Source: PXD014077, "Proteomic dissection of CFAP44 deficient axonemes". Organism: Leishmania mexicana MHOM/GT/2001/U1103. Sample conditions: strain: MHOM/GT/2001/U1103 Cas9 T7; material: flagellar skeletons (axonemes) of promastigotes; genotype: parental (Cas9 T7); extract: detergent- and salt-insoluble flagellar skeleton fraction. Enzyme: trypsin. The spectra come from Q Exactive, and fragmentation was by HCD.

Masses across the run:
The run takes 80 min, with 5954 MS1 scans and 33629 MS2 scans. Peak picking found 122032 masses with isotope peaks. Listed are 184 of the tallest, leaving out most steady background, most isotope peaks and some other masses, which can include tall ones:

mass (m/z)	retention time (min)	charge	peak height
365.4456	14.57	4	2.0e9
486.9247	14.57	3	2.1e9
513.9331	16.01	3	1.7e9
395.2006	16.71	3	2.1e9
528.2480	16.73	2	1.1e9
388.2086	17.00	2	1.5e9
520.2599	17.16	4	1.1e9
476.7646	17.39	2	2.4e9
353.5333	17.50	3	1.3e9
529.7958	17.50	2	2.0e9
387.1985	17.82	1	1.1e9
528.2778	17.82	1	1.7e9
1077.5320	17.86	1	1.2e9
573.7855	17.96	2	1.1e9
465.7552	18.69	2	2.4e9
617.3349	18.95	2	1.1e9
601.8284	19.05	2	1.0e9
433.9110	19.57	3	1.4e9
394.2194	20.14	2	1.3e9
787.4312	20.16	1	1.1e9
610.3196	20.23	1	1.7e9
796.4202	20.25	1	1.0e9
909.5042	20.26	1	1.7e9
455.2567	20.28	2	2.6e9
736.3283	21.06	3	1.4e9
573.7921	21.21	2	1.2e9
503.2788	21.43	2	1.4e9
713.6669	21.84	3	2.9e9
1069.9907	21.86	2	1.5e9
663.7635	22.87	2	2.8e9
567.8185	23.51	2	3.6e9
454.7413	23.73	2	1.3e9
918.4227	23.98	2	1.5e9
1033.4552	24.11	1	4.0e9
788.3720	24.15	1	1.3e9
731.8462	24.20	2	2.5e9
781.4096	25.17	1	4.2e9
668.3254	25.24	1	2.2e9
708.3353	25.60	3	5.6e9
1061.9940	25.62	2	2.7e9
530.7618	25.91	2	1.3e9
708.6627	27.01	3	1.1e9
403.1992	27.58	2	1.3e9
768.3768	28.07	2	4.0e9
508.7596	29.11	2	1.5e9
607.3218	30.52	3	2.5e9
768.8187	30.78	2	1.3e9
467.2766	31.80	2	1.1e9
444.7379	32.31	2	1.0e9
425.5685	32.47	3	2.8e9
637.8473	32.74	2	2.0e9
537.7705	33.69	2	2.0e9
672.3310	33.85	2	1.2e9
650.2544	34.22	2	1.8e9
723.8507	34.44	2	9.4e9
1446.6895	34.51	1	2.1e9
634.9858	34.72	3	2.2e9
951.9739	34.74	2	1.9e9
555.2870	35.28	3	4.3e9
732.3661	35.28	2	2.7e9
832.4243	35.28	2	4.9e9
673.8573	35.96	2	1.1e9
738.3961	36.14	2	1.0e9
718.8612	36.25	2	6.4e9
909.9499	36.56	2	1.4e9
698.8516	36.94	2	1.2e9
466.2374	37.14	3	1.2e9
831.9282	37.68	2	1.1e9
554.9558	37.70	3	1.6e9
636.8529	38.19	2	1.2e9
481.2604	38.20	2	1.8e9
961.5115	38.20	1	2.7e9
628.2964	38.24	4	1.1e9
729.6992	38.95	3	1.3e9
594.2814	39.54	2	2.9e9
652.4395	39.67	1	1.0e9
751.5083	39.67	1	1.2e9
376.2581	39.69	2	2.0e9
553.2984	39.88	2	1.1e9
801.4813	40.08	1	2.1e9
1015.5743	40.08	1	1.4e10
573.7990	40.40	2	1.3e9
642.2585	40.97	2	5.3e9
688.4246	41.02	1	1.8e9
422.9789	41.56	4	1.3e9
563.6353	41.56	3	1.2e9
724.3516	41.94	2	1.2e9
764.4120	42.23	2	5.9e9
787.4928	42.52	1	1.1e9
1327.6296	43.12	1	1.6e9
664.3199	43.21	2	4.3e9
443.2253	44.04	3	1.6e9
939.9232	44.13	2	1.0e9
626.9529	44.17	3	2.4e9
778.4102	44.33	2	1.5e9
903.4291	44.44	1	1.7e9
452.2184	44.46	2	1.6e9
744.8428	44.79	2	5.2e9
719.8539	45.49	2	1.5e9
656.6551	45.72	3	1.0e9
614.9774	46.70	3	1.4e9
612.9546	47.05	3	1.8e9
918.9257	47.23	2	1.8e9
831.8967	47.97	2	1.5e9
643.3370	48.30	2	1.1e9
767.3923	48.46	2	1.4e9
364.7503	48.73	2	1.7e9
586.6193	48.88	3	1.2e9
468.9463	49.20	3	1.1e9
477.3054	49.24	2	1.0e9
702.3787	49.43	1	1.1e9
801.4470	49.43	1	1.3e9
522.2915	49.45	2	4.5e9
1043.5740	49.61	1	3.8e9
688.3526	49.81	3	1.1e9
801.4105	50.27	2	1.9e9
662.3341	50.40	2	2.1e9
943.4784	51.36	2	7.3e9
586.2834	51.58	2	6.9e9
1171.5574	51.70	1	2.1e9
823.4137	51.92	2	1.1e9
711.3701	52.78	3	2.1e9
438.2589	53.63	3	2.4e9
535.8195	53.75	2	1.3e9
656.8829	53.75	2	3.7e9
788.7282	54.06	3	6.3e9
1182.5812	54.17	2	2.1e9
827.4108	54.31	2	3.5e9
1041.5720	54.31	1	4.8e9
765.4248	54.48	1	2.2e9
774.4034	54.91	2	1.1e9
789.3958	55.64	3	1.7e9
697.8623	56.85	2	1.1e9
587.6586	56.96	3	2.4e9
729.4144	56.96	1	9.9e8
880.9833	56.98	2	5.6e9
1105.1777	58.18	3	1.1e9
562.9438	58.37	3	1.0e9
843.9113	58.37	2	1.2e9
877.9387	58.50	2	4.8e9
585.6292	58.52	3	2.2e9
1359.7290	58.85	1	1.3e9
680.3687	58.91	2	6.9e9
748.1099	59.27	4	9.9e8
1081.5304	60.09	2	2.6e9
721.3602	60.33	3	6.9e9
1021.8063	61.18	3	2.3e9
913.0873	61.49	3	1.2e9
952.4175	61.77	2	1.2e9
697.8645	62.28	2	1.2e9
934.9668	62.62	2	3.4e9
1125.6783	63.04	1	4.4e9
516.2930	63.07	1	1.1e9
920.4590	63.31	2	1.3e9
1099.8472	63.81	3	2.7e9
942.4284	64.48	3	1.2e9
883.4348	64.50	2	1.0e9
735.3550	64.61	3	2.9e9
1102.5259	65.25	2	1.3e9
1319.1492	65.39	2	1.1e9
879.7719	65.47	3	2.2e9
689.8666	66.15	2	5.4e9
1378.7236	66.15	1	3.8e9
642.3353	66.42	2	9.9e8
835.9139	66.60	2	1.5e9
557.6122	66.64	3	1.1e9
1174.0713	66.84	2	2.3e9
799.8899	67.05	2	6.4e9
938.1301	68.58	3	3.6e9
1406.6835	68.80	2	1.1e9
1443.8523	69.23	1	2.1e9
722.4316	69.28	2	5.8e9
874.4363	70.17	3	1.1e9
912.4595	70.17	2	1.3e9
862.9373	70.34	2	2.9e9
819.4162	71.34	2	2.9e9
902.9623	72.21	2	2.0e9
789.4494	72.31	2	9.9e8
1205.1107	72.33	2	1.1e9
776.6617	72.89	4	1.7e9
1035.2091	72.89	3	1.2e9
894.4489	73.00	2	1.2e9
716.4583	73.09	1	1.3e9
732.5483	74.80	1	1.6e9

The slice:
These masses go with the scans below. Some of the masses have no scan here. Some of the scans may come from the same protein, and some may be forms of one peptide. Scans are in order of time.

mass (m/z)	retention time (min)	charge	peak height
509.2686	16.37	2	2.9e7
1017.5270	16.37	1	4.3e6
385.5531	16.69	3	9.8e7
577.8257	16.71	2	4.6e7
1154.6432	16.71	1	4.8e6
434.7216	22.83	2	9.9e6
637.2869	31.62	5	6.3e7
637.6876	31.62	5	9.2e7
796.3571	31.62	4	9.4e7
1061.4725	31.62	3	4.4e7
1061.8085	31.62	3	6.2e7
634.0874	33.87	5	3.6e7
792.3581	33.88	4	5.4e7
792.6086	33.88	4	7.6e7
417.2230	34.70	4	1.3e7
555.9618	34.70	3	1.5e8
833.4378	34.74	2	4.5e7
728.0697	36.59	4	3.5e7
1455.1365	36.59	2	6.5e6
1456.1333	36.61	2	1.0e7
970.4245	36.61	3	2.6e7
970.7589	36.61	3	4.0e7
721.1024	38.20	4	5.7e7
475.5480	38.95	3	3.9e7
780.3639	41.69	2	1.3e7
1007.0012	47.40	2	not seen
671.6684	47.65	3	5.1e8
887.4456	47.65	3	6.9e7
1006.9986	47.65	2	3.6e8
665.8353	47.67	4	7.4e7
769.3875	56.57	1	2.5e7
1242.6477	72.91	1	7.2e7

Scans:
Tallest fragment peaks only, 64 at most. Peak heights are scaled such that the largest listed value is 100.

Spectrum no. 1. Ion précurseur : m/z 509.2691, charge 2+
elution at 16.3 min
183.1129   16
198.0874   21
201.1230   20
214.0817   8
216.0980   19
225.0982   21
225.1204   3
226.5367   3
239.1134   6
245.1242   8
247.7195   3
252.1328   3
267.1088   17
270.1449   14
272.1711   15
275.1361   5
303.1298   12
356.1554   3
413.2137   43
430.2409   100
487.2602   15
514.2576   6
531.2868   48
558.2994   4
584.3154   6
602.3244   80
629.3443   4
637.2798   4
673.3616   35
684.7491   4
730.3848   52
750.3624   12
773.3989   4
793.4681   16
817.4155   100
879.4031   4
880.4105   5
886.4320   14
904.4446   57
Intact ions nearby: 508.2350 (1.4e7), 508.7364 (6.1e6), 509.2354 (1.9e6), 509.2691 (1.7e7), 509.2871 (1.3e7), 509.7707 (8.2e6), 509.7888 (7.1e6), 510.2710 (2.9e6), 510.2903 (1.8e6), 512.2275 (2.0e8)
Labelled peaks: y4 (430.2409) | y5 (531.2868) | y6 (602.3244) | y7 (673.3616) | y8 (730.3848) | y9 (817.4155) | y10 (904.4446) | b2 (201.1230) | y2-17 (245.1242) | y4-17 (413.2137) | y5-17 (514.2576) | y6-18 (584.3154) | y10-18 (886.4320) | b2-18 (183.1129) | b3-18 (270.1449) | internal SGA-18 (198.0874) | internal SGA (216.0980) | internal SSGA (303.1298)
Potential peptides: {"LSSGAATPASR": "very strong, 99%"}
Protein: Uncharacterized protein (LMXM_31_0350, E9B2F6)

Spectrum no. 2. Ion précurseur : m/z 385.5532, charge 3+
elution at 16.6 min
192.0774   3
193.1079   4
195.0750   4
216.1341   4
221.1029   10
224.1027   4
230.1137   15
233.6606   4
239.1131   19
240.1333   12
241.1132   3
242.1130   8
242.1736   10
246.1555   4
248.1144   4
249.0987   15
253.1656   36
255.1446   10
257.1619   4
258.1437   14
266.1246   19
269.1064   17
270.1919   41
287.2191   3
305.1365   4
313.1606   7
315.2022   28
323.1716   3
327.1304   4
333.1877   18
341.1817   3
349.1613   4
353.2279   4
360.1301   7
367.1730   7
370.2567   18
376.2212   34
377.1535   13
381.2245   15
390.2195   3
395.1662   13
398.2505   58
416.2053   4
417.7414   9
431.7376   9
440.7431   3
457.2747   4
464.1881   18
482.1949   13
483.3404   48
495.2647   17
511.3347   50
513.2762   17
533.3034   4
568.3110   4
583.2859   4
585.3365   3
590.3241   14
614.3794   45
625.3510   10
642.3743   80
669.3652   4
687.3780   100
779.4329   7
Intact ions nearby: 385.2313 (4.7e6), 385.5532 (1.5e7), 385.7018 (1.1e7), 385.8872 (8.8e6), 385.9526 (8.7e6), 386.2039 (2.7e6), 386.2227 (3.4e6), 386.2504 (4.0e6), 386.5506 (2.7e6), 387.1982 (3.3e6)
Labelled peaks: y3 (376.2212) | y4 (513.2762) | b2 (270.1919) | b3 (398.2505) | b4 (511.3347) | b5 (642.3743) | b6 (779.4329) | b6^2 (390.2195) | b7^2 (440.7431) | y2-18 (257.1619) | y2-17 (258.1437) | y4-18 (495.2647) | b2-17 (253.1656) | b3-17 (381.2245) | b5-17 (625.3510) | b7-18^2 (431.7376) | a3 (370.2567) | a4 (483.3404) | a5 (614.3794) | internal HT-18 (221.1029) | internal TQ (230.1137) | internal HT (239.1131) | internal MH-28 (241.1132) | internal MH (269.1064) | internal HTQ-18 (349.1613) | internal HTQ (367.1730)
Potential peptides: {"LRQLMHTQK": "very strong, 99%"}
Protein: Uncharacterized protein (LMXM_31_0350, E9B2F6)
Likely interfering peptide: HQESVGSKPGSLSAR [z=4] - y2 (246.1555) | b2 (266.1246) | y3 (333.1877) | b3 (395.1662) | b4 (482.1949) | y5 (533.3034) | y6 (590.3241) | y7 (687.3780)

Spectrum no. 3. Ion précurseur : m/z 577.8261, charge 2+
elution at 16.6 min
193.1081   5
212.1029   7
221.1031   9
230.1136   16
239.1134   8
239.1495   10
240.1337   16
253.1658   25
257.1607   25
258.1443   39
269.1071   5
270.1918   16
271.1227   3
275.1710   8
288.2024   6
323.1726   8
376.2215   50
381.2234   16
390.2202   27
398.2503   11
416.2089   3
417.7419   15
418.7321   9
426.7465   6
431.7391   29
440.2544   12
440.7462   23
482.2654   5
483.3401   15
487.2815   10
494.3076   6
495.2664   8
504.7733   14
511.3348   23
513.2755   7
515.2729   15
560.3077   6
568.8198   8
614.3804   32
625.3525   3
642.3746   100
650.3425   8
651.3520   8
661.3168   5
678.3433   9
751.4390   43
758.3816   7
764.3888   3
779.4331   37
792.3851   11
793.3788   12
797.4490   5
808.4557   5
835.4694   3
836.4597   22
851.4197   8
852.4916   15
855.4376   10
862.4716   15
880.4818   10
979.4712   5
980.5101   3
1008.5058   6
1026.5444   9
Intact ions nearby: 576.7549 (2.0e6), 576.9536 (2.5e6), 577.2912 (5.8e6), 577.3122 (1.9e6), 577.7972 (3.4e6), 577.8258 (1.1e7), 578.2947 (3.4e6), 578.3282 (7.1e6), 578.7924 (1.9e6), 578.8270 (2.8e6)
Same neutral mass as scan 2, at another charge and at about the same time. Shared peaks include that scan's b3, b4, b5, b6, b6^2, b7^2, y3 and y4.
Labelled peaks: y2 (275.1710) | y3 (376.2215) | y4 (513.2755) | b2 (270.1918) | b3 (398.2503) | b4 (511.3348) | b5 (642.3746) | b6 (779.4331) | b6^2 (390.2202) | b7 (880.4818) | b7^2 (440.7462) | b8^2 (504.7733) | y2-18 (257.1607) | y2-17 (258.1443) | y4-18 (495.2664) | b2-17 (253.1658) | b3-17 (381.2234) | b4-17 (494.3076) | b5-17 (625.3525) | b7-18 (862.4716) | b7-18^2 (431.7391) | a4 (483.3401) | a5 (614.3804) | a6 (751.4390) | a7 (852.4916) | prec-18^2 (568.8198) | internal TQ-18 (212.1029) | internal HT-18 (221.1031) | internal TQ (230.1136) | internal HT (239.1134) | internal MH (269.1071)
Potential peptides: {"LRQLMHTQK": "very strong, 99%"}
Protein: Uncharacterized protein (LMXM_31_0350, E9B2F6)

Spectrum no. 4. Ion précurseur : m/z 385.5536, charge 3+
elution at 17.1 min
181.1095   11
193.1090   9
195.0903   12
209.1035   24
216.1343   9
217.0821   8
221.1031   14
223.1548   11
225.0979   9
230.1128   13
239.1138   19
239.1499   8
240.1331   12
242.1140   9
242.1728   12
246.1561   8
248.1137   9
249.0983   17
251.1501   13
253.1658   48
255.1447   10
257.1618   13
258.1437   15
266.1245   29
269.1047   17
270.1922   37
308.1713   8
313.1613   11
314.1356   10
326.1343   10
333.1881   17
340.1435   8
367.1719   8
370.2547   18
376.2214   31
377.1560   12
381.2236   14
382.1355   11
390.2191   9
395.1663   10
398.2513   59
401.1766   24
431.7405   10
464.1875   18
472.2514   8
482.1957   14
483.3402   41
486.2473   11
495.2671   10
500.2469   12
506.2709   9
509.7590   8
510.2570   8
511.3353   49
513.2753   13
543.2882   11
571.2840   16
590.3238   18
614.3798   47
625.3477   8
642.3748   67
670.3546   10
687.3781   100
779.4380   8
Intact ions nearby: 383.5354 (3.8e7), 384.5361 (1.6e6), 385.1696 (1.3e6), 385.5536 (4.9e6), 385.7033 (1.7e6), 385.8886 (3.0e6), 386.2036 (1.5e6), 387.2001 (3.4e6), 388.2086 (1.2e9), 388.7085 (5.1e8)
The same precursor as scan 2 and at about the same time. Recurring here: scan 2's b2, b3, b4, b5, b6, b6^2, y3 and y4.
Labelled peaks: y3 (376.2214) | y4 (513.2753) | b2 (270.1922) | b3 (398.2513) | b4 (511.3353) | b5 (642.3748) | b6 (779.4380) | b6^2 (390.2191) | y2-18 (257.1618) | y2-17 (258.1437) | y4-18 (495.2671) | b2-17 (253.1658) | b3-17 (381.2236) | b5-17 (625.3477) | b7-18^2 (431.7405) | a3 (370.2547) | a4 (483.3402) | a5 (614.3798) | internal HTQ (367.1719)
Potential peptides: {"LRQLMHTQK": "very strong, 99%"}
Protein: Uncharacterized protein (LMXM_31_0350, E9B2F6)

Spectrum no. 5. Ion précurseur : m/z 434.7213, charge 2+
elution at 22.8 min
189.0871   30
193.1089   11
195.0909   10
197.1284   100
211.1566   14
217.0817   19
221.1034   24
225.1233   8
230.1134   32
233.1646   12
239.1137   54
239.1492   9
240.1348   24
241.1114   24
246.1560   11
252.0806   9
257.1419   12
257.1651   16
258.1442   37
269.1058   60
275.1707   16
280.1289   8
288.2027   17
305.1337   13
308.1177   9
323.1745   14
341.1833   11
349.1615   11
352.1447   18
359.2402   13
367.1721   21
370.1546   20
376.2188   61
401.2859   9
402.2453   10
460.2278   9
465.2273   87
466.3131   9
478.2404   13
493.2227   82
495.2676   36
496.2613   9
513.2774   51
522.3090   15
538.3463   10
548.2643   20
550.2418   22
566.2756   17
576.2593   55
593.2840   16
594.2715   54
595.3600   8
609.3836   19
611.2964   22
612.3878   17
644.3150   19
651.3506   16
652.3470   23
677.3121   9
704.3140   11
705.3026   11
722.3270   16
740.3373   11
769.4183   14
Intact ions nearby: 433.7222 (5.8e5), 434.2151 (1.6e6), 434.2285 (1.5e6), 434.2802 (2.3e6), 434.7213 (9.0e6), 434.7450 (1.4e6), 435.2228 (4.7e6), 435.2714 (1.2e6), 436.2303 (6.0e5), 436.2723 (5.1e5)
Against scan 3, this peptide measures about 286.21 Da lighter. Shared peaks include that scan's y2, y3 and y4. Shifted by that mass: that scan's b4 to 225.1233 (b2 here), b6 to 493.2227 (b4 here), b7 to 594.2715 (b5 here).
Labelled peaks: y2 (275.1707) | y3 (376.2188) | y4 (513.2774) | y4^2 (257.1419) | y5 (644.3150) | b2 (225.1233) | b4 (493.2227) | b5 (594.2715) | b6 (722.3270) | y2-17 (258.1442) | y4-18 (495.2676) | b5-18 (576.2593) | b6-18 (704.3140) | b6-17 (705.3026) | a2 (197.1284) | a4 (465.2273) | a5 (566.2756) | internal HTQ-18 (349.1615) | internal MHT-18 (352.1447) | internal HTQ (367.1721) | internal MHT (370.1546)
Potential peptides: {"(-17.03)-QLMHTQK": "very strong, 99%"}
Protein: Uncharacterized protein (LMXM_31_0350, E9B2F6)

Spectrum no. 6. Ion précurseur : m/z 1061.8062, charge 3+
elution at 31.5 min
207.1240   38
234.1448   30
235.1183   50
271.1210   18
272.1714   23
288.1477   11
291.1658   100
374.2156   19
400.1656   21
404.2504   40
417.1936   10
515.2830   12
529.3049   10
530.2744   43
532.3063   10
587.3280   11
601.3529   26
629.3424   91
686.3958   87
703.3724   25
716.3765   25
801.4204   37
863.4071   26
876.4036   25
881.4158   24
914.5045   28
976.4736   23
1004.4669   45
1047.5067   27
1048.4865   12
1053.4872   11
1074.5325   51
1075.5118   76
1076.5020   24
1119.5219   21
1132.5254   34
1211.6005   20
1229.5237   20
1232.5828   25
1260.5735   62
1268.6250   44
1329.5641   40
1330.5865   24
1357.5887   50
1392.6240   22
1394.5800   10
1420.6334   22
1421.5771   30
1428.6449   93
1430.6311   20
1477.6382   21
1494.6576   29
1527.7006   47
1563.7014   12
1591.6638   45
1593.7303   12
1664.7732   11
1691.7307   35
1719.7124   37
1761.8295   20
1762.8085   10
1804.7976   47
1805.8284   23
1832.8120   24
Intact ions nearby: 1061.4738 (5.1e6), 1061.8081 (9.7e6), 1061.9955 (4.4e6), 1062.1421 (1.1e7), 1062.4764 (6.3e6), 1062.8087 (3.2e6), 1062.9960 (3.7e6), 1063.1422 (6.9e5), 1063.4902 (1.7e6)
Labelled peaks: y3 (374.2156) | y5 (587.3280) | y6 (686.3958) | y7 (801.4204) | y8 (914.5045) | y9 (1074.5325) | y10 (1211.6005) | y11 (1268.6250) | y12 (1428.6449) | y13 (1527.7006) | y14 (1664.7732) | y15 (1761.8295) | y15^2 (881.4158) | b11 (1421.5771) | b10-64 (1229.5237)
Potential peptides: {"TREM(+15.99)IENC(+57.02)ENQPHVC(+57.02)GHC(+57.02)LDVNVQAR at M+1": "strong, 90%"}
Protein: Uncharacterized protein (LMXM_31_0350, E9B2F6)

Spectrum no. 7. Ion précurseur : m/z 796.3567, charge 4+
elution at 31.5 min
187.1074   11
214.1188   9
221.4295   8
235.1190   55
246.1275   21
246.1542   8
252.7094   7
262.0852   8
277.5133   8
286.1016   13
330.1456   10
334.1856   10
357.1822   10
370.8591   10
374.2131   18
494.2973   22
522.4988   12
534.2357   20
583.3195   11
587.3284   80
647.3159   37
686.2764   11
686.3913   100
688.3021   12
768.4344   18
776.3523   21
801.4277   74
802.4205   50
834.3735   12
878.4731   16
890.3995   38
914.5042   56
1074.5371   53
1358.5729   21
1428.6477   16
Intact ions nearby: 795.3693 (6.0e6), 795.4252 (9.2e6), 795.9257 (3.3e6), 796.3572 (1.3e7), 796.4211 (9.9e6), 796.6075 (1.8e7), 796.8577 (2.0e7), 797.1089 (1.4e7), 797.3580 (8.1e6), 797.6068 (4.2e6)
Labelled peaks: y2 (246.1542) | y3 (374.2131) | y5 (587.3284) | y6 (686.3913) | y7 (801.4277) | y8 (914.5042) | y9 (1074.5371) | y12 (1428.6477) | b4 (534.2357) | b5 (647.3159) | b6 (776.3523) | b7 (890.3995) | y3-17 (357.1822) | b5-64 (583.3195) | internal VN (214.1188) | internal PH (235.1190) | internal PHV (334.1856)
Potential peptides: {"TREM(+15.99)IENC(+57.02)ENQPHVC(+57.02)GHC(+57.02)LDVNVQAR": "strong, 90%"}
Protein: Uncharacterized protein (LMXM_31_0350, E9B2F6)

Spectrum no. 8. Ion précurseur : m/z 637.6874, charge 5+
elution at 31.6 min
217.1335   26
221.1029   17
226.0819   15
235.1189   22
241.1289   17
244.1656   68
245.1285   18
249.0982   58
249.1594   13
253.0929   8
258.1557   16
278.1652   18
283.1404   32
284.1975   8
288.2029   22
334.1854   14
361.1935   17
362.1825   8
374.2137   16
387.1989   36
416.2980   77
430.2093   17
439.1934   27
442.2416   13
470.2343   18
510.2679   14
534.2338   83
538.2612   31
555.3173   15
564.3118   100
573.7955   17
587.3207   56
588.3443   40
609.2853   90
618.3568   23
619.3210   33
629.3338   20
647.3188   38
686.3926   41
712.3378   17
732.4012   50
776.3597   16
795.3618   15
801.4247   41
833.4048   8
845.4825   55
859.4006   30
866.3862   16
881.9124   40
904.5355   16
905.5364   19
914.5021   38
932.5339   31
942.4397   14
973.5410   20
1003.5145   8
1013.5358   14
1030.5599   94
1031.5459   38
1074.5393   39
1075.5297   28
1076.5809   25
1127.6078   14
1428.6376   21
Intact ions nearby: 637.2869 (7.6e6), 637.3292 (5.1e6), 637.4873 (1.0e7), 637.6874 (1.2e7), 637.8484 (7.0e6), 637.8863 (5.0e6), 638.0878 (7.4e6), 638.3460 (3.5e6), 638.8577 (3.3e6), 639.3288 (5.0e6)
Labelled peaks: y3 (374.2137) | y5 (587.3207) | y6 (686.3926) | y7 (801.4247) | y8 (914.5021) | y9 (1074.5393) | y12 (1428.6376) | b2 (258.1557) | b3 (387.1989) | b4 (534.2338) | b5 (647.3188) | b6 (776.3597) | b2-17 (241.1289) | b4-64 (470.2343) | a5 (619.3210) | internal PHV (334.1854)
Potential peptides: {"TREM(+15.99)IENC(+57.02)ENQPHVC(+57.02)GHC(+57.02)LDVNVQAR at M+2": "strong, 85%"}
Protein: Uncharacterized protein (LMXM_31_0350, E9B2F6)

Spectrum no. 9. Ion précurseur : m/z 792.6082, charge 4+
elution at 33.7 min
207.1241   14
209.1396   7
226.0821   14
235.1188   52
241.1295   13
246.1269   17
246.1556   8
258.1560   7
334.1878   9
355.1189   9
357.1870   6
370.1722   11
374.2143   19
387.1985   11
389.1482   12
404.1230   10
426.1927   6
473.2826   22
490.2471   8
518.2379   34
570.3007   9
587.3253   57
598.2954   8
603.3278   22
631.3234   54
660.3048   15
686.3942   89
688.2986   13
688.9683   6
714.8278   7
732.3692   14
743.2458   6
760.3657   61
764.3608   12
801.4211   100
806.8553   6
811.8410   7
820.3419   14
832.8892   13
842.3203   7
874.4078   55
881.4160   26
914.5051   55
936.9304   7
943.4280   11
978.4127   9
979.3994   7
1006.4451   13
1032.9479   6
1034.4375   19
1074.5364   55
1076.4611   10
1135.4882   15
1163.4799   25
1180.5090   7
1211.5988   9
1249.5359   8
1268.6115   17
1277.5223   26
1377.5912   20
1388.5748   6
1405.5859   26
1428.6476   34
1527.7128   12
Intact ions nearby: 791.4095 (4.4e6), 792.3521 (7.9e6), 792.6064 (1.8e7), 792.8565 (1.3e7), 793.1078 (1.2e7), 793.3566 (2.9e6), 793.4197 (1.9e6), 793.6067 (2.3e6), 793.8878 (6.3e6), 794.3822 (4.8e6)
Labelled peaks: y2 (246.1556) | y3 (374.2143) | y4 (473.2826) | y5 (587.3253) | y6 (686.3942) | y7 (801.4211) | y8 (914.5051) | y9 (1074.5364) | y10 (1211.5988) | y11 (1268.6115) | y12 (1428.6476) | y12^2 (714.8278) | y13 (1527.7128) | y13^2 (764.3608) | y14^2 (832.8892) | y15^2 (881.4160) | b2 (258.1560) | b3 (387.1985) | b4 (518.2379) | b5 (631.3234) | b6 (760.3657) | b7 (874.4078) | b8 (1034.4375) | b9 (1163.4799) | b10 (1277.5223) | b11 (1405.5859) | b16^2 (978.4127) | y3-17 (357.1870) | y5-17 (570.3007) | y16-17^2 (936.9304) | b2-17 (241.1295) | b3-17 (370.1722) | b13-17^2 (811.8410) | a4 (490.2471) | a5 (603.3278) | a6 (732.3692) | a8 (1006.4451) | a9 (1135.4882) | a10 (1249.5359) | a11 (1377.5912) | internal PH-28 (207.1241) | internal PH (235.1188) | internal PHV (334.1878) | internal C(+57.02)GH (355.1189) | internal C(+57.02)LD (389.1482) | internal ENC(+57.02) (404.1230) | internal PHVC(+57.02)GH (688.2986)
Potential peptides: {"TREMIENC(+57.02)ENQPHVC(+57.02)GHC(+57.02)LDVNVQAR at M+1": "very strong, 99%"}
Protein: Uncharacterized protein (LMXM_31_0350, E9B2F6)

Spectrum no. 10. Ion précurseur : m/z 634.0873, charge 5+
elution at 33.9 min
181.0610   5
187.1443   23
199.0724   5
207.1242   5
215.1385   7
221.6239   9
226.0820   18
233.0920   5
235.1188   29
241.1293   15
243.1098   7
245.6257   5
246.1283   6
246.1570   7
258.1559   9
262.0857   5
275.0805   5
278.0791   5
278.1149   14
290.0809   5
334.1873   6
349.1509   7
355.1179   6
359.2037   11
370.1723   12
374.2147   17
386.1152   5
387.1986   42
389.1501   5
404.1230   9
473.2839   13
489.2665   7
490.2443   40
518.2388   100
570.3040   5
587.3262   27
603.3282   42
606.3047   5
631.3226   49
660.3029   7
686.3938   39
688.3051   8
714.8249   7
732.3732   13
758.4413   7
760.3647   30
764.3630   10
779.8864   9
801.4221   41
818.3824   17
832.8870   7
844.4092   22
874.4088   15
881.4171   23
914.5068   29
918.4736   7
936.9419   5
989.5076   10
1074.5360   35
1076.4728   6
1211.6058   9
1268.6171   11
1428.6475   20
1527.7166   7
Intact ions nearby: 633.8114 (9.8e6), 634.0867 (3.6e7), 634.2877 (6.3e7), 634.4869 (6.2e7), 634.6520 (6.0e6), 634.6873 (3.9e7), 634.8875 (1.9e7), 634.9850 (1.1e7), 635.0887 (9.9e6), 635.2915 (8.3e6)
Relative to scan 7, this peptide measures about 16.00 Da lighter. The peaks in common include that scan's y2, y3, y5, y6, y7, y8, y9 and y12. Moved by the same mass: scan 7's b4 to 518.2388, b5 to 631.3226, b6 to 760.3647, b7 to 874.4088.
Labelled peaks: y2 (246.1570) | y3 (374.2147) | y4 (473.2839) | y5 (587.3262) | y6 (686.3938) | y7 (801.4221) | y8 (914.5068) | y9 (1074.5360) | y10 (1211.6058) | y10^2 (606.3047) | y11 (1268.6171) | y12 (1428.6475) | y12^2 (714.8249) | y13 (1527.7166) | y13^2 (764.3630) | y14^2 (832.8870) | y15^2 (881.4171) | b2 (258.1559) | b3 (387.1986) | b4 (518.2388) | b5 (631.3226) | b6 (760.3647) | b7 (874.4088) | y5-17 (570.3040) | y16-17^2 (936.9419) | b2-17 (241.1293) | b3-17 (370.1723) | a3 (359.2037) | a4 (490.2443) | a5 (603.3282) | a6 (732.3732) | internal PH-28 (207.1242) | internal PH (235.1188) | internal NQ (243.1098) | internal C(+57.02)E-28 (262.0857) | internal NC(+57.02) (275.0805) | internal C(+57.02)E (290.0809) | internal PHV (334.1873) | internal C(+57.02)GH (355.1179) | internal ENC(+57.02)-18 (386.1152) | internal C(+57.02)LD (389.1501) | internal ENC(+57.02) (404.1230)
Potential peptides: {"TREMIENC(+57.02)ENQPHVC(+57.02)GHC(+57.02)LDVNVQAR": "very strong, 99%"}
Protein: Uncharacterized protein (LMXM_31_0350, E9B2F6)

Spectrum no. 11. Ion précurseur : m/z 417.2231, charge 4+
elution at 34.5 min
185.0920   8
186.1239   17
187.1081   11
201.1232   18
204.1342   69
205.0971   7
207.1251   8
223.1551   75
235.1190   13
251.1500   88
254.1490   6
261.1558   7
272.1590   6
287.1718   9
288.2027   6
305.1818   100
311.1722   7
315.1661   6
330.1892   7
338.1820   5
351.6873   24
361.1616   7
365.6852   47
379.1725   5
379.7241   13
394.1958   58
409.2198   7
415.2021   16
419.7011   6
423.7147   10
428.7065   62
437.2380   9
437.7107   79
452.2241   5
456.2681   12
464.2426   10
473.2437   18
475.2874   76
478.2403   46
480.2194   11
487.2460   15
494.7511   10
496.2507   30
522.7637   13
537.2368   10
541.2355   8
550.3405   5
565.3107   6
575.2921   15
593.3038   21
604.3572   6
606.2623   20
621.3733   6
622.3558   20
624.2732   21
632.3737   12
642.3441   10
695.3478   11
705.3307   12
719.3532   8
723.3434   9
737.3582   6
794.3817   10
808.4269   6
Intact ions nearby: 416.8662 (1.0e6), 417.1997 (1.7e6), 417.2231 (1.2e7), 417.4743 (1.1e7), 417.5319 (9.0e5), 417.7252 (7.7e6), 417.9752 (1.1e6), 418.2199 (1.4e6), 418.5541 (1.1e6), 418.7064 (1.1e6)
Labelled peaks: y2 (204.1342) | y3 (305.1818) | y5 (475.2874) | y6 (622.3558) | b2 (251.1500) | b3 (338.1820) | b4 (409.2198) | b5 (496.2507) | b6 (593.3038) | b7^2 (365.6852) | b8^2 (394.1958) | b9^2 (437.7107) | b10^2 (487.2460) | b11^2 (522.7637) | y2-18 (186.1239) | y2-17 (187.1081) | y3-18 (287.1718) | y4-17^2 (201.1232) | b5-18 (478.2403) | b6-18 (575.2921) | b9-18^2 (428.7065) | a2 (223.1551) | a6 (565.3107) | internal SP (185.0920) | internal FG (205.0971) | internal PH-28 (207.1251) | internal PH (235.1190) | internal LSA-18 (254.1490) | internal LSA (272.1590) | internal GSVA (315.1661) | internal SPHG (379.1725)
Potential peptides: {"HLSASPHGSVAFGLTGK": "very strong, 99%"}
Protein: Uncharacterized protein (LMXM_31_0350, E9B2F6)

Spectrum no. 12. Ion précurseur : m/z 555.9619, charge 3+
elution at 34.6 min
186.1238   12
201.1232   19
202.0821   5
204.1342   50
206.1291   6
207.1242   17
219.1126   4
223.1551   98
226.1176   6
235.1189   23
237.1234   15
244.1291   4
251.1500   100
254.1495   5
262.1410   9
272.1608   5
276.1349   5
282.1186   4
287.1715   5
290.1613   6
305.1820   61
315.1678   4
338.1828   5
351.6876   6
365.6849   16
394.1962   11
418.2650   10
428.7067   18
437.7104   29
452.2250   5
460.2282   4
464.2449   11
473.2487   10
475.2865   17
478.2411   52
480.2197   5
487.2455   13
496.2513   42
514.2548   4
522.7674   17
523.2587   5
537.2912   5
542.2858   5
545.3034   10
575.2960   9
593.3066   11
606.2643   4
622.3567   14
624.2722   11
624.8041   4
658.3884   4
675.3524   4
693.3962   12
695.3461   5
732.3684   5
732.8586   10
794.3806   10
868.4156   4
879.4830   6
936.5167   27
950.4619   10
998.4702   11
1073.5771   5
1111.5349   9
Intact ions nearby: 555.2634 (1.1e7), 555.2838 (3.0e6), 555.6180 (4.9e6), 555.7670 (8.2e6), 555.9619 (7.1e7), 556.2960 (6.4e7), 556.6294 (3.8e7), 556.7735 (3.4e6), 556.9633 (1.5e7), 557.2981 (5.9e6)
The same neutral mass as scan 11, at another charge and at about the same time. The peaks in common include scan 11's b8^2, b9^2, b10^2, b11^2, y2, y3, y5 and y6.
Labelled peaks: y2 (204.1342) | y3 (305.1820) | y4 (418.2650) | y5 (475.2865) | y6 (622.3567) | y7 (693.3962) | y10 (936.5167) | y11 (1073.5771) | y11^2 (537.2912) | b2 (251.1500) | b3 (338.1828) | b5 (496.2513) | b6 (593.3066) | b7^2 (365.6849) | b8^2 (394.1962) | b9^2 (437.7104) | b10^2 (487.2455) | b11^2 (522.7674) | b13^2 (624.8041) | y2-18 (186.1238) | y3-18 (287.1715) | y4-17^2 (201.1232) | b5-18 (478.2411) | b6-18 (575.2960) | b9-18^2 (428.7067) | a2 (223.1551) | internal PH-28 (207.1242) | internal AF (219.1126) | internal GSV-18 (226.1176) | internal PH (235.1189) | internal GSV (244.1291) | internal LSA-18 (254.1495) | internal LSA (272.1608) | internal AFG (276.1349) | internal HGS (282.1186) | internal GSVA (315.1678)
Potential peptides: {"HLSASPHGSVAFGLTGK": "very strong, 99%"}
Protein: Uncharacterized protein (LMXM_31_0350, E9B2F6)

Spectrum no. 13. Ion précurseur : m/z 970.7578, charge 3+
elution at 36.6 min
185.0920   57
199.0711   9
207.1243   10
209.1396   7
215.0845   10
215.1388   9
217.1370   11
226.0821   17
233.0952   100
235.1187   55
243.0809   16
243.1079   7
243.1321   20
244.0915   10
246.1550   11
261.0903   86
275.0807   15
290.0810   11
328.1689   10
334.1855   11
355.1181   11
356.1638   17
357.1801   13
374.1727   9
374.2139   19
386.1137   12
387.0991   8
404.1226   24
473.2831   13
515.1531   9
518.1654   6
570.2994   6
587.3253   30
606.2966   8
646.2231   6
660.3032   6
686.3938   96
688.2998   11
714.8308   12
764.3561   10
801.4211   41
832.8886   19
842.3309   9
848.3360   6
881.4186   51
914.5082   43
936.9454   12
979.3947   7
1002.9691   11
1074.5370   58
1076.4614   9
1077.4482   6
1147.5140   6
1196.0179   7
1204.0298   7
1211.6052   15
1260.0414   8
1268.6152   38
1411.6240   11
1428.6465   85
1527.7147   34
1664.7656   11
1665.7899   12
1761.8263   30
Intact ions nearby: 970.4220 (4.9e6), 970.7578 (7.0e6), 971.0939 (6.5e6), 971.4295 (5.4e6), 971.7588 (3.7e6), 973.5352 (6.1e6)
Labelled peaks: y2 (246.1550) | y3 (374.2139) | y4 (473.2831) | y5 (587.3253) | y6 (686.3938) | y7 (801.4211) | y8 (914.5082) | y9 (1074.5370) | y10 (1211.6052) | y10^2 (606.2966) | y11 (1268.6152) | y12 (1428.6465) | y12^2 (714.8308) | y13 (1527.7147) | y13^2 (764.3561) | y14 (1664.7656) | y14^2 (832.8886) | y15 (1761.8263) | y15^2 (881.4186) | y20^2 (1204.0298) | b2 (261.0903) | b3 (374.1727) | y5-17 (570.2994) | y12-17 (1411.6240) | y21-17^2 (1260.0414) | b2-18 (243.0809) | b3-18 (356.1638) | a2 (233.0952) | internal PH-28 (207.1243) | internal IE-28 (215.1388) | internal EN-18 (226.0821) | internal PH (235.1187) | internal NQ (243.1079) | internal IE (243.1321) | internal EN (244.0915) | internal NC(+57.02) (275.0807) | internal C(+57.02)E (290.0810) | internal PHV (334.1855) | internal C(+57.02)GH (355.1181) | internal ENC(+57.02)-18 (386.1137) | internal ENC(+57.02) (404.1226) | internal NC(+57.02)EN (518.1654) | internal PHVC(+57.02)GH (688.2998)
Potential peptides: {"EMIENC(+57.02)ENQPHVC(+57.02)GHC(+57.02)LDVNVQAR at M+1": "strong, 95%"}
Protein: Uncharacterized protein (LMXM_31_0350, E9B2F6)

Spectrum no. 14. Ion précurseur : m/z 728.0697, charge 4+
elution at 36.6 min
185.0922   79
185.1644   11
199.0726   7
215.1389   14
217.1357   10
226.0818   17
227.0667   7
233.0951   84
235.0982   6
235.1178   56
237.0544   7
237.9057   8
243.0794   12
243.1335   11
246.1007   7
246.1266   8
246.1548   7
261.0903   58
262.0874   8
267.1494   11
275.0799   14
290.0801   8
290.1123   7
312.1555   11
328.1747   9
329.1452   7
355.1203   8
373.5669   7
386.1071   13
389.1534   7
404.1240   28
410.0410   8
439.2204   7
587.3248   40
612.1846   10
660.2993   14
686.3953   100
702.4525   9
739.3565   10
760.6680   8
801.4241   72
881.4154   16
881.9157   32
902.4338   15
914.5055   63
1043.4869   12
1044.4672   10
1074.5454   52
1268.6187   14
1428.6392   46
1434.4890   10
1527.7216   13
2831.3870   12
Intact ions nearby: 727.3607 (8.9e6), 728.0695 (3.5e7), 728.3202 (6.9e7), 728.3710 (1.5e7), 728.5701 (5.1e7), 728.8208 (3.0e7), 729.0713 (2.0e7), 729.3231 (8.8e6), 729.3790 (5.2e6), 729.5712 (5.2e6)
Compared with scan 10, this peptide measures about 257.15 Da lighter. The peaks in common include that scan's y6, y7, y8, y9, y11, y12, y13 and y15^2. Shifted by that mass: scan 10's b4 to 261.0903 (b2 here).
Labelled peaks: y2 (246.1548) | y5 (587.3248) | y6 (686.3953) | y7 (801.4241) | y8 (914.5055) | y9 (1074.5454) | y11 (1268.6187) | y12 (1428.6392) | y13 (1527.7216) | y15^2 (881.4154) | b2 (261.0903) | b2-18 (243.0794) | a2 (233.0951) | internal IE-28 (215.1389) | internal PH (235.1178) | internal IE (243.1335) | internal C(+57.02)E-28 (262.0874) | internal NC(+57.02) (275.0799) | internal C(+57.02)E (290.0801) | internal DVN (329.1452) | internal C(+57.02)GH (355.1203) | internal ENC(+57.02) (404.1240) | y15^2 M+1 (881.9157)
Potential peptides: {"EMIENC(+57.02)ENQPHVC(+57.02)GHC(+57.02)LDVNVQAR": "strong, 90%"}
Protein: Uncharacterized protein (LMXM_31_0350, E9B2F6)

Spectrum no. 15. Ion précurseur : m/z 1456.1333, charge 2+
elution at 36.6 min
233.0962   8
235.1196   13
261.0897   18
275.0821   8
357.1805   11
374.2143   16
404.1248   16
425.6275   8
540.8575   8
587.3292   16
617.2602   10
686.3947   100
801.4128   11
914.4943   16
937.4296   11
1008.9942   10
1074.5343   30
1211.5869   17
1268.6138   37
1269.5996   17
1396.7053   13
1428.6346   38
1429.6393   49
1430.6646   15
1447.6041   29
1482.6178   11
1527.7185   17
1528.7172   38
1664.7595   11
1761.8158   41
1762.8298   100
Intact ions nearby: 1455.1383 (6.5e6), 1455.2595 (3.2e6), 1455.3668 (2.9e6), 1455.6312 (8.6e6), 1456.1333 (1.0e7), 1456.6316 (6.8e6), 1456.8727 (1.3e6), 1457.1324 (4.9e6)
Labelled peaks: y3 (374.2143) | y5 (587.3292) | y6 (686.3947) | y7 (801.4128) | y8 (914.4943) | y9 (1074.5343) | y10 (1211.5869) | y11 (1268.6138) | y12 (1428.6346) | y13 (1527.7185) | y14 (1664.7595) | y15 (1761.8158) | b2 (261.0897) | b5 (617.2602) | a2 (233.0962) | internal PH (235.1196) | internal NC(+57.02) (275.0821) | internal ENC(+57.02) (404.1248) | y12 M+1 (1429.6393) | y13 M+1 (1528.7172) | y15 M+1 (1762.8298)
Potential peptides: {"EMIENC(+57.02)ENQPHVC(+57.02)GHC(+57.02)LDVNVQAR at M+2": "strong, 90%", "EMIENC(+57.02)EN(+0.98)QPHVC(+57.02)GHC(+57.02)LDVNVQAR at M+1": "very weak, 5%"}
The extra dalton could be deamidation or an isotope peak.
Protein: Uncharacterized protein (LMXM_31_0350, E9B2F6)

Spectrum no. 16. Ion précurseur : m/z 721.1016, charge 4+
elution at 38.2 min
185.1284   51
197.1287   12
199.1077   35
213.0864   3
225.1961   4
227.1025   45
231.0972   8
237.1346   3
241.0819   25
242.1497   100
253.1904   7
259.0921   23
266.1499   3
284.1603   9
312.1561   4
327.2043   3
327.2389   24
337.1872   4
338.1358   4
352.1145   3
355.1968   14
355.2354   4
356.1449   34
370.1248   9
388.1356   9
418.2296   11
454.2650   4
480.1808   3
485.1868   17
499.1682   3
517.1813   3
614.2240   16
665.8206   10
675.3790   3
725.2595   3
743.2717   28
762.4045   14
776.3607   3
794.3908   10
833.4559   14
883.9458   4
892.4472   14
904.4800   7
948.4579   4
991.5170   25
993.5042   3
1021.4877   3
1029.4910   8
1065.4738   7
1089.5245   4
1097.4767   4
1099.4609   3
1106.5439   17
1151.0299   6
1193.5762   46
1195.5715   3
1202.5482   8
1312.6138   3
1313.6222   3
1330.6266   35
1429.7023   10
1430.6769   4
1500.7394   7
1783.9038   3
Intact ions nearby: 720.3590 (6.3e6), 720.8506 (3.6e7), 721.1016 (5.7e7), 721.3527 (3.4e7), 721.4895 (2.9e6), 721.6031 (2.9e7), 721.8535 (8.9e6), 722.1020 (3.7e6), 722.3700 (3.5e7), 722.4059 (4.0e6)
Labelled peaks: y4 (418.2296) | y6 (675.3790) | y7 (762.4045) | y9 (904.4800) | y10 (991.5170) | y11 (1106.5439) | y12 (1193.5762) | y13 (1330.6266) | y13^2 (665.8206) | y14 (1429.7023) | y15 (1500.7394) | y16^2 (794.3908) | y18 (1783.9038) | y18^2 (892.4472) | y20^2 (1021.4877) | b2 (185.1284) | b3 (242.1497) | b4 (355.2354) | y11-17 (1089.5245) | y13-18 (1312.6138) | y19-17^2 (948.4579) | a4 (327.2389) | internal PV (197.1287) | internal PE-28 (199.1077) | internal PE (227.1025) | internal EE-28 (231.0972) | internal VH (237.1346) | internal EE-18 (241.0819) | internal EE (259.0921) | internal PVS-18 (266.1499) | internal PVS (284.1603) | internal PEE-18 (338.1358) | internal PVSA (355.1968) | internal PEE (356.1449) | internal EEE-18 (370.1248) | internal EEE (388.1356) | internal PVSAV (454.2650) | internal PEEE (485.1868) | internal EEEE (517.1813) | internal PEEEEE (743.2717) | y13-18 M+1 (1313.6222)
Potential peptides: {"ALGLPEEEEEPVSAVHSDSAASTRPSSK at M+1": "very strong, 99%"}
Protein: Uncharacterized protein (LMXM_31_0350, E9B2F6)

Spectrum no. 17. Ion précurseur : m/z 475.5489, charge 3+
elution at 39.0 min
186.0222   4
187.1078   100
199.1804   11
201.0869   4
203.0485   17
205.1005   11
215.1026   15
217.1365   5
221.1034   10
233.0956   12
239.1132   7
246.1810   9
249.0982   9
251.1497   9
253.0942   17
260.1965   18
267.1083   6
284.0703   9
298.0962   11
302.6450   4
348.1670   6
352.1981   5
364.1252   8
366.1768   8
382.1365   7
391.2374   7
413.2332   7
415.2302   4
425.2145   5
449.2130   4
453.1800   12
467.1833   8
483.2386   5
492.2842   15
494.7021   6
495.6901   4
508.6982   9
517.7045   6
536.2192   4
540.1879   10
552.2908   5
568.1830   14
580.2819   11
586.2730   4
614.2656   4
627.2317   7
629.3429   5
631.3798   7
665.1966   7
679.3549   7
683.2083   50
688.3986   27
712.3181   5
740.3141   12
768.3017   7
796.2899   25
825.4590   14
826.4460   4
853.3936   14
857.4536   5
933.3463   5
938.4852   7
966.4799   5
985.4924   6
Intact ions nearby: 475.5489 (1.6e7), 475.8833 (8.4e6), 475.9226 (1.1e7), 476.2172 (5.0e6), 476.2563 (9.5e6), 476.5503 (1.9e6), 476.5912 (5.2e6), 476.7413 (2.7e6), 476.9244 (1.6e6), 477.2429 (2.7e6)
Labelled peaks: y2 (260.1965) | y3 (391.2374) | y4 (492.2842) | y5 (629.3429) | y7 (857.4536) | b5 (568.1830) | b6 (683.2083) | b7 (796.2899) | b8 (933.3463) | b8^2 (467.1833) | b9^2 (517.7045) | b3-18 (284.0703) | b6-18 (665.1966) | b9-18^2 (508.6982) | a2 (203.0485) | a5 (540.1879) | a7 (768.3017) | internal LHT (352.1981) | internal EHD-18 (364.1252) | internal HDL (366.1768) | internal EHD (382.1365) | internal LHTM (483.2386)
Potential peptides: {"C(+39.99)SAEHDLHTMLK": "moderate, 70%"}
Protein: Uncharacterized protein (LMXM_31_0350, E9B2F6), if the peptide is right

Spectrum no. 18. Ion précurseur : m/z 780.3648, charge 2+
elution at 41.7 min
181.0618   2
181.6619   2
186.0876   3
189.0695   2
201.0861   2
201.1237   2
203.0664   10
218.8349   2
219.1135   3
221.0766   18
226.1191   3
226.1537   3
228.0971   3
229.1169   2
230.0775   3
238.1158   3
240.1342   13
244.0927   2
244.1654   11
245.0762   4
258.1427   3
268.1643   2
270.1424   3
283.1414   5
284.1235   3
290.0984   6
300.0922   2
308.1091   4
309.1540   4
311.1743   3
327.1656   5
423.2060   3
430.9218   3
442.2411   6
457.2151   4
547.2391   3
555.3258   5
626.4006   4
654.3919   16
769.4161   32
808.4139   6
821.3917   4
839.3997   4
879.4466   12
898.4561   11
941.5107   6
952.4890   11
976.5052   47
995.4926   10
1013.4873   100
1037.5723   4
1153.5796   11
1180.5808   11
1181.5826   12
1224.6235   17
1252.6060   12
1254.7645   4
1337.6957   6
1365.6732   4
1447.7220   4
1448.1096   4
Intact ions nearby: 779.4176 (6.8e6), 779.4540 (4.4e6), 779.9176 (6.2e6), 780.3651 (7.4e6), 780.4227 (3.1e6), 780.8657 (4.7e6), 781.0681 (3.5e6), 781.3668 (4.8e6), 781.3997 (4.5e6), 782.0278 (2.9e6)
Labelled peaks: y2 (221.0766) | y3 (308.1091) | y6 (547.2391) | b4 (442.2411) | b5 (555.3258) | b6 (654.3919) | b7 (769.4161) | b8 (898.4561) | b9 (1013.4873) | b11 (1181.5826) | b12 (1252.6060) | y2-18 (203.0664) | y3-18 (290.0984) | b9-18 (995.4926) | a6 (626.4006) | a11 (1153.5796) | a12 (1224.6235) | internal DI-28 (201.1237) | internal DI (229.1169) | internal PAA (240.1342) | internal DE (245.0762) | internal DPA (284.1235) | internal PAAS (327.1656)
Potential peptides: {"GIRDIVDEDPAASSD": "very strong, 99%"}
Protein: Uncharacterized protein (LMXM_31_0350, E9B2F6)

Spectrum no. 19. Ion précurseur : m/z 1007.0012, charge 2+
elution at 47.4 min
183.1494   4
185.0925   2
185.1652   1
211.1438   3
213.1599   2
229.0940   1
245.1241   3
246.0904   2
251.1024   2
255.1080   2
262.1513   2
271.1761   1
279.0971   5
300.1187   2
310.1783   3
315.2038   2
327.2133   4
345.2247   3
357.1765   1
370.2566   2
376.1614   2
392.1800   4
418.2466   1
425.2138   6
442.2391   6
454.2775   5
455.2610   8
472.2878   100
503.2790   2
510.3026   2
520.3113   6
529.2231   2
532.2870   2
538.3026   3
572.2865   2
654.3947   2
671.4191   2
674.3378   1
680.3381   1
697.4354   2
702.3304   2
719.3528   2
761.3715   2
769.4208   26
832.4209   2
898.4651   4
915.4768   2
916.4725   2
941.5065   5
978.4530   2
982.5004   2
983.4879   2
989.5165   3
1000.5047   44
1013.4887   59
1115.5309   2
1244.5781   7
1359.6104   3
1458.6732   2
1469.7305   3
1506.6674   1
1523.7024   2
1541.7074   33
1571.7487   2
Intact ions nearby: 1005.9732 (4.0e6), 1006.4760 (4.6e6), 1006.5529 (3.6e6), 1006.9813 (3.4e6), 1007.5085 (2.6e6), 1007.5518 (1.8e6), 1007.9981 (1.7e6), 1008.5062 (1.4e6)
Relative to scan 18, this peptide measures about 453.27 Da heavier. Recurring here: scan 18's b4, b6, b7, b8 and b9. Moved by the same mass: scan 18's y2 to 674.3378 (y6 here), y3 to 761.3715 (y7 here), y6 to 1000.5047 (y10 here).
Labelled peaks: y2 (262.1513) | y4 (472.2878) | y6 (674.3378) | y7 (761.3715) | y8 (832.4209) | y10 (1000.5047) | y11 (1115.5309) | y12 (1244.5781) | y13 (1359.6104) | y14 (1458.6732) | y15 (1571.7487) | b3 (327.2133) | b4 (442.2391) | b6 (654.3947) | b7 (769.4208) | b8 (898.4651) | b9 (1013.4887) | b15 (1541.7074) | y2-17 (245.1241) | y4-18 (454.2775) | y4-17 (455.2610) | y10-18 (982.5004) | y10-17 (983.4879) | b4-17 (425.2138) | b5-17 (538.3026) | b15-18 (1523.7024) | internal PL-28 (183.1494) | internal IV-28 (185.1652) | internal PL (211.1438) | internal IV (213.1599) | internal SDP (300.1187) | internal PAASSD (529.2231)
Potential peptides: {"GIRDIVDEDPAASSDPLSR": "very strong, 99%"}
Protein: Uncharacterized protein (LMXM_31_0350, E9B2F6)

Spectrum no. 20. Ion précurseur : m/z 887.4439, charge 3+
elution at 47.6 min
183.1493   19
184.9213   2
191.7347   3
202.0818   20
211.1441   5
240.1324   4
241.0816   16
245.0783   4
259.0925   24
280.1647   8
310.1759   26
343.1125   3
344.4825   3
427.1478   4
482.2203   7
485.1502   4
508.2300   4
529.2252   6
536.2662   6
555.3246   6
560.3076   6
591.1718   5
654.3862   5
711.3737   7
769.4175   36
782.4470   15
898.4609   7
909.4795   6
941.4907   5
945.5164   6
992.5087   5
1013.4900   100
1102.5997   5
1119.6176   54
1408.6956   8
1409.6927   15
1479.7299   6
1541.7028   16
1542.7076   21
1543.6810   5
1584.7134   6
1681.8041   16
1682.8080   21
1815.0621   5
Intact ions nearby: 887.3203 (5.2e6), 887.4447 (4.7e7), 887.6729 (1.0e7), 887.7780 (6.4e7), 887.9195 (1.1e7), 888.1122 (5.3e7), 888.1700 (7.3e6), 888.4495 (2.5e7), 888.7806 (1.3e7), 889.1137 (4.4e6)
Relative to scan 19, the neutral mass is about 647.32 Da heavier. Recurring here: scan 19's b6, b7, b8, b9 and b15. Moved by the same mass: scan 19's y2 to 909.4795 (y7 here), y4 to 1119.6176 (y9 here), y7 to 1408.6956 (y12 here), y8 to 1479.7299 (y13 here).
Labelled peaks: y2 (310.1759) | y7 (909.4795) | y9 (1119.6176) | y9^2 (560.3076) | y12 (1408.6956) | y13 (1479.7299) | b5 (555.3246) | b6 (654.3862) | b7 (769.4175) | b8 (898.4609) | b9 (1013.4900) | b15 (1541.7028) | y9-17 (1102.5997) | internal PL-28 (183.1493) | internal PL (211.1441) | internal PAA (240.1324) | internal DE (245.0783) | internal PAASSD (529.2252) | internal PLSREQ (711.3737) | b15 M+1 (1542.7076)
Potential peptides: {"GIRDIVDEDPAASSDPLSREQVYK": "strong, 90%"}
Protein: Uncharacterized protein (LMXM_31_0350, E9B2F6)

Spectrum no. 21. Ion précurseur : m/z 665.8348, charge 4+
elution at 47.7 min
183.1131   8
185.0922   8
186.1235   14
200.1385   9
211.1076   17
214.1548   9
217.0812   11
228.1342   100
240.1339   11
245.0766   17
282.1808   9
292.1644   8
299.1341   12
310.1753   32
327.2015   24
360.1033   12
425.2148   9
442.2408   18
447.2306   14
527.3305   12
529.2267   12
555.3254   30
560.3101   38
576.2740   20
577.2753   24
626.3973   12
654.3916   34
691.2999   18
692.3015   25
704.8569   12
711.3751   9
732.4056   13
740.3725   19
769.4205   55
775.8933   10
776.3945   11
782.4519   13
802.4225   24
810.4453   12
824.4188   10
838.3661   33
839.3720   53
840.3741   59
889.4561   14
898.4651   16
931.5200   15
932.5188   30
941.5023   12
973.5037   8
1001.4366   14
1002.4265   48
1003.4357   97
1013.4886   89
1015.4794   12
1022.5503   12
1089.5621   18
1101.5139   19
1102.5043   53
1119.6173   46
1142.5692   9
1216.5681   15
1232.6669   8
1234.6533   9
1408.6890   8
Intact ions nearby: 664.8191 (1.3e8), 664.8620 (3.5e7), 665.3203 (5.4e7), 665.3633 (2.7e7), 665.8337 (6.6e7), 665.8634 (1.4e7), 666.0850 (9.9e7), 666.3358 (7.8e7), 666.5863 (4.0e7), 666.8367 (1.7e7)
The same neutral mass as scan 20, at another charge and at about the same time. Shared peaks include that scan's b5, b6, b7, b8, b9, y2, y9 and y9^2.
Labelled peaks: y2 (310.1753) | y9 (1119.6173) | y9^2 (560.3101) | y10 (1234.6533) | y12^2 (704.8569) | y13^2 (740.3725) | y14^2 (775.8933) | y15^2 (824.4188) | b4 (442.2408) | b5 (555.3254) | b6 (654.3916) | b7 (769.4205) | b8 (898.4651) | b9 (1013.4886) | y2-18 (292.1644) | b4-17 (425.2148) | a5 (527.3305) | a6 (626.3973) | internal PAA (240.1339) | internal DED (360.1033) | internal PAASSD (529.2267) | internal PLSREQ (711.3751) | y14^2 M+1 (776.3945)
Potential peptides: {"GIRDIVDEDPAASSDPLSREQVYK": "very strong, 99%"}
Protein: Uncharacterized protein (LMXM_31_0350, E9B2F6)
Likely interfering peptide: INVYFDESAGGR [z=2] - b2 (228.1342) | b3 (327.2015) | y5 (447.2306) | y6 (576.2740) | y7 (691.2999) | y8 (838.3661) | y9 (1001.4366)

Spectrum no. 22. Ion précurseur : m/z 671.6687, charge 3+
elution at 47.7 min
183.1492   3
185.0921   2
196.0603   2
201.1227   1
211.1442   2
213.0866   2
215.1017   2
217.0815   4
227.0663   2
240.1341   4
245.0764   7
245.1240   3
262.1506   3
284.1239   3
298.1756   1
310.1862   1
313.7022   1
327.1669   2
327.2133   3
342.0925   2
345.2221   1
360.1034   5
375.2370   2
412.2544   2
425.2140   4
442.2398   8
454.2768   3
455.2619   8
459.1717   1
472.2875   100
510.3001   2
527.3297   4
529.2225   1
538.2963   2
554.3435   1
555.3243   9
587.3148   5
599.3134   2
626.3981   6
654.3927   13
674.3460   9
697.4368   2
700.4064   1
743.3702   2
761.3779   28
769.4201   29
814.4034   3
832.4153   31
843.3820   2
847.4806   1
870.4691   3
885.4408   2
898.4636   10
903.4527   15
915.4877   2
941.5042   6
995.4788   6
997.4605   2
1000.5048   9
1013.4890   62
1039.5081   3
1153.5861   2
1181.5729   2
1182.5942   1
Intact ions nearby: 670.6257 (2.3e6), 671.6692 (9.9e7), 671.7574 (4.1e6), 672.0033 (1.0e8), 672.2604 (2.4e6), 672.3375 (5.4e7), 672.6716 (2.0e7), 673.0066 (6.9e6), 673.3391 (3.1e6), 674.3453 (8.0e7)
The same neutral mass as scan 19, at another charge and at about the same time. Shared peaks include scan 19's b8, b9, y2, y4, y6, y7, y8 and y10.
Labelled peaks: y2 (262.1506) | y3 (375.2370) | y4 (472.2875) | y5 (587.3148) | y6 (674.3460) | y7 (761.3779) | y8 (832.4153) | y9 (903.4527) | y10 (1000.5048) | b3 (327.2133) | b4 (442.2398) | b5 (555.3243) | b6 (654.3927) | b7 (769.4201) | b8 (898.4636) | b9 (1013.4890) | b11 (1181.5729) | y2-17 (245.1240) | y4-18 (454.2768) | y4-17 (455.2619) | y7-18 (743.3702) | y8-18 (814.4034) | y9-18 (885.4408) | b3-17 (310.1862) | b4-17 (425.2140) | b5-17 (538.2963) | b9-18 (995.4788) | a5 (527.3297) | a6 (626.3981) | a8 (870.4691) | a11 (1153.5861) | internal PL-28 (183.1492) | internal DP-28 (185.0921) | internal LS (201.1227) | internal PL (211.1442) | internal DP (213.0866) | internal VD (215.1017) | internal DE-28 (217.0815) | internal DE-18 (227.0663) | internal PAA (240.1341) | internal DE (245.0764) | internal DPA (284.1239) | internal PLS (298.1756) | internal PAAS (327.1669) | internal DED-18 (342.0925) | internal DED (360.1034) | internal VDED (459.1717) | internal PAASSD (529.2225)
Potential peptides: {"GIRDIVDEDPAASSDPLSR": "very strong, 99%"}
Protein: Uncharacterized protein (LMXM_31_0350, E9B2F6)

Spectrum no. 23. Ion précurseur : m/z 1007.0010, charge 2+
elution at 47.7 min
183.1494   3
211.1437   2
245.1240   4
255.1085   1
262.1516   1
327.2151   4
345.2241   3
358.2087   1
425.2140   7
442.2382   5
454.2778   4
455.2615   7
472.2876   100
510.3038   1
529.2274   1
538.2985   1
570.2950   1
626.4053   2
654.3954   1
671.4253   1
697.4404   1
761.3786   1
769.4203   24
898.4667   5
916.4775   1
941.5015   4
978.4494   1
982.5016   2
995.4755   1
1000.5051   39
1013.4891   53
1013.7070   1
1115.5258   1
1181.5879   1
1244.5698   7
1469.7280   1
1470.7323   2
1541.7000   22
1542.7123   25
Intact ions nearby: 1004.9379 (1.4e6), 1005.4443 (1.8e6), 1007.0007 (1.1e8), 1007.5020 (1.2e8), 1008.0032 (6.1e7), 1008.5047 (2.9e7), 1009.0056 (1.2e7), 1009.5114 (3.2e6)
Same precursor as scan 19 and at about the same time. The peaks in common include scan 19's b9, b15, y2, y4, y7, y10, y11 and y12.
Labelled peaks: y2 (262.1516) | y4 (472.2876) | y7 (761.3786) | y10 (1000.5051) | y11 (1115.5258) | y12 (1244.5698) | b3 (327.2151) | b4 (442.2382) | b6 (654.3954) | b7 (769.4203) | b8 (898.4667) | b9 (1013.4891) | b11 (1181.5879) | b15 (1541.7000) | y2-17 (245.1240) | y3-17 (358.2087) | y4-18 (454.2778) | y4-17 (455.2615) | y5-17 (570.2950) | y10-18 (982.5016) | b4-17 (425.2140) | b5-17 (538.2985) | b9-18 (995.4755) | internal PL-28 (183.1494) | internal PL (211.1437) | internal PAASSD (529.2274) | b15 M+1 (1542.7123)
Potential peptides: {"GIRDIVDEDPAASSDPLSR": "very strong, 99%"}
Protein: Uncharacterized protein (LMXM_31_0350, E9B2F6)

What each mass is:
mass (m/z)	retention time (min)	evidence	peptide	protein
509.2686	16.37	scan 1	LSSGAATPASR	Uncharacterized protein (E9B2F6)
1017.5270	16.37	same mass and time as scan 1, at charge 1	LSSGAATPASR	Uncharacterized protein (E9B2F6)
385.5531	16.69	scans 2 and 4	LRQLMHTQK	Uncharacterized protein (E9B2F6)
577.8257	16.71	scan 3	LRQLMHTQK	Uncharacterized protein (E9B2F6)
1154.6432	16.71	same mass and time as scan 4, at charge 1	LRQLMHTQK	Uncharacterized protein (E9B2F6)
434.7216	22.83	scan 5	(-17.03)-QLMHTQK	Uncharacterized protein (E9B2F6)
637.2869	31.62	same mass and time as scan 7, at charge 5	TREM(+15.99)IENC(+57.02)ENQPHVC(+57.02)GHC(+57.02)LDVNVQAR	Uncharacterized protein (E9B2F6)
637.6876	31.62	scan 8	TREM(+15.99)IENC(+57.02)ENQPHVC(+57.02)GHC(+57.02)LDVNVQAR at M+2	Uncharacterized protein (E9B2F6)
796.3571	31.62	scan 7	TREM(+15.99)IENC(+57.02)ENQPHVC(+57.02)GHC(+57.02)LDVNVQAR	Uncharacterized protein (E9B2F6)
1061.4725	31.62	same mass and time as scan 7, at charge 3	TREM(+15.99)IENC(+57.02)ENQPHVC(+57.02)GHC(+57.02)LDVNVQAR	Uncharacterized protein (E9B2F6)
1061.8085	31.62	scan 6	TREM(+15.99)IENC(+57.02)ENQPHVC(+57.02)GHC(+57.02)LDVNVQAR at M+1	Uncharacterized protein (E9B2F6)
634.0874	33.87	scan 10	TREMIENC(+57.02)ENQPHVC(+57.02)GHC(+57.02)LDVNVQAR	Uncharacterized protein (E9B2F6)
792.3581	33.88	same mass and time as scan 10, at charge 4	TREMIENC(+57.02)ENQPHVC(+57.02)GHC(+57.02)LDVNVQAR	Uncharacterized protein (E9B2F6)
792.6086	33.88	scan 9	TREMIENC(+57.02)ENQPHVC(+57.02)GHC(+57.02)LDVNVQAR at M+1	Uncharacterized protein (E9B2F6)
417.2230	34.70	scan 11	HLSASPHGSVAFGLTGK	Uncharacterized protein (E9B2F6)
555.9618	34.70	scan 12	HLSASPHGSVAFGLTGK	Uncharacterized protein (E9B2F6)
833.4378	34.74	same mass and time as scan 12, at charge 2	HLSASPHGSVAFGLTGK	Uncharacterized protein (E9B2F6)
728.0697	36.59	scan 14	EMIENC(+57.02)ENQPHVC(+57.02)GHC(+57.02)LDVNVQAR	Uncharacterized protein (E9B2F6)
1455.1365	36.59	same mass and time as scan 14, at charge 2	EMIENC(+57.02)ENQPHVC(+57.02)GHC(+57.02)LDVNVQAR	Uncharacterized protein (E9B2F6)
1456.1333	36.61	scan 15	EMIENC(+57.02)ENQPHVC(+57.02)GHC(+57.02)LDVNVQAR at M+2	Uncharacterized protein (E9B2F6)
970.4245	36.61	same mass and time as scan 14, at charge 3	EMIENC(+57.02)ENQPHVC(+57.02)GHC(+57.02)LDVNVQAR	Uncharacterized protein (E9B2F6)
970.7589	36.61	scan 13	EMIENC(+57.02)ENQPHVC(+57.02)GHC(+57.02)LDVNVQAR at M+1	Uncharacterized protein (E9B2F6)
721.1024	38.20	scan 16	ALGLPEEEEEPVSAVHSDSAASTRPSSK at M+1	Uncharacterized protein (E9B2F6)
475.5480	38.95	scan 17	C(+39.99)SAEHDLHTMLK (uncertain)	Uncharacterized protein (E9B2F6), if the peptide is right
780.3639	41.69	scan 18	GIRDIVDEDPAASSD	Uncharacterized protein (E9B2F6)
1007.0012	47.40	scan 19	GIRDIVDEDPAASSDPLSR	Uncharacterized protein (E9B2F6)
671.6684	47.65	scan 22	GIRDIVDEDPAASSDPLSR	Uncharacterized protein (E9B2F6)
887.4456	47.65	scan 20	GIRDIVDEDPAASSDPLSREQVYK	Uncharacterized protein (E9B2F6)
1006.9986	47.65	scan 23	GIRDIVDEDPAASSDPLSR	Uncharacterized protein (E9B2F6)
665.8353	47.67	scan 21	GIRDIVDEDPAASSDPLSREQVYK	Uncharacterized protein (E9B2F6)
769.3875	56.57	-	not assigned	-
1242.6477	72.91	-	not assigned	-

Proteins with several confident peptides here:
- Scans 1, 2, 3, 4, 5, 6, 7, 8, 9, 10, 11, 12, 13, 14, 15, 16, 18, 19, 20, 21, 22 and 23: 10 peptides of Uncharacterized protein (LMXM_31_0350, E9B2F6). These scans cover residues 128-155, 162-172, 185-217 and 220-262 of its 467 residues. Scan 17 may belong here too.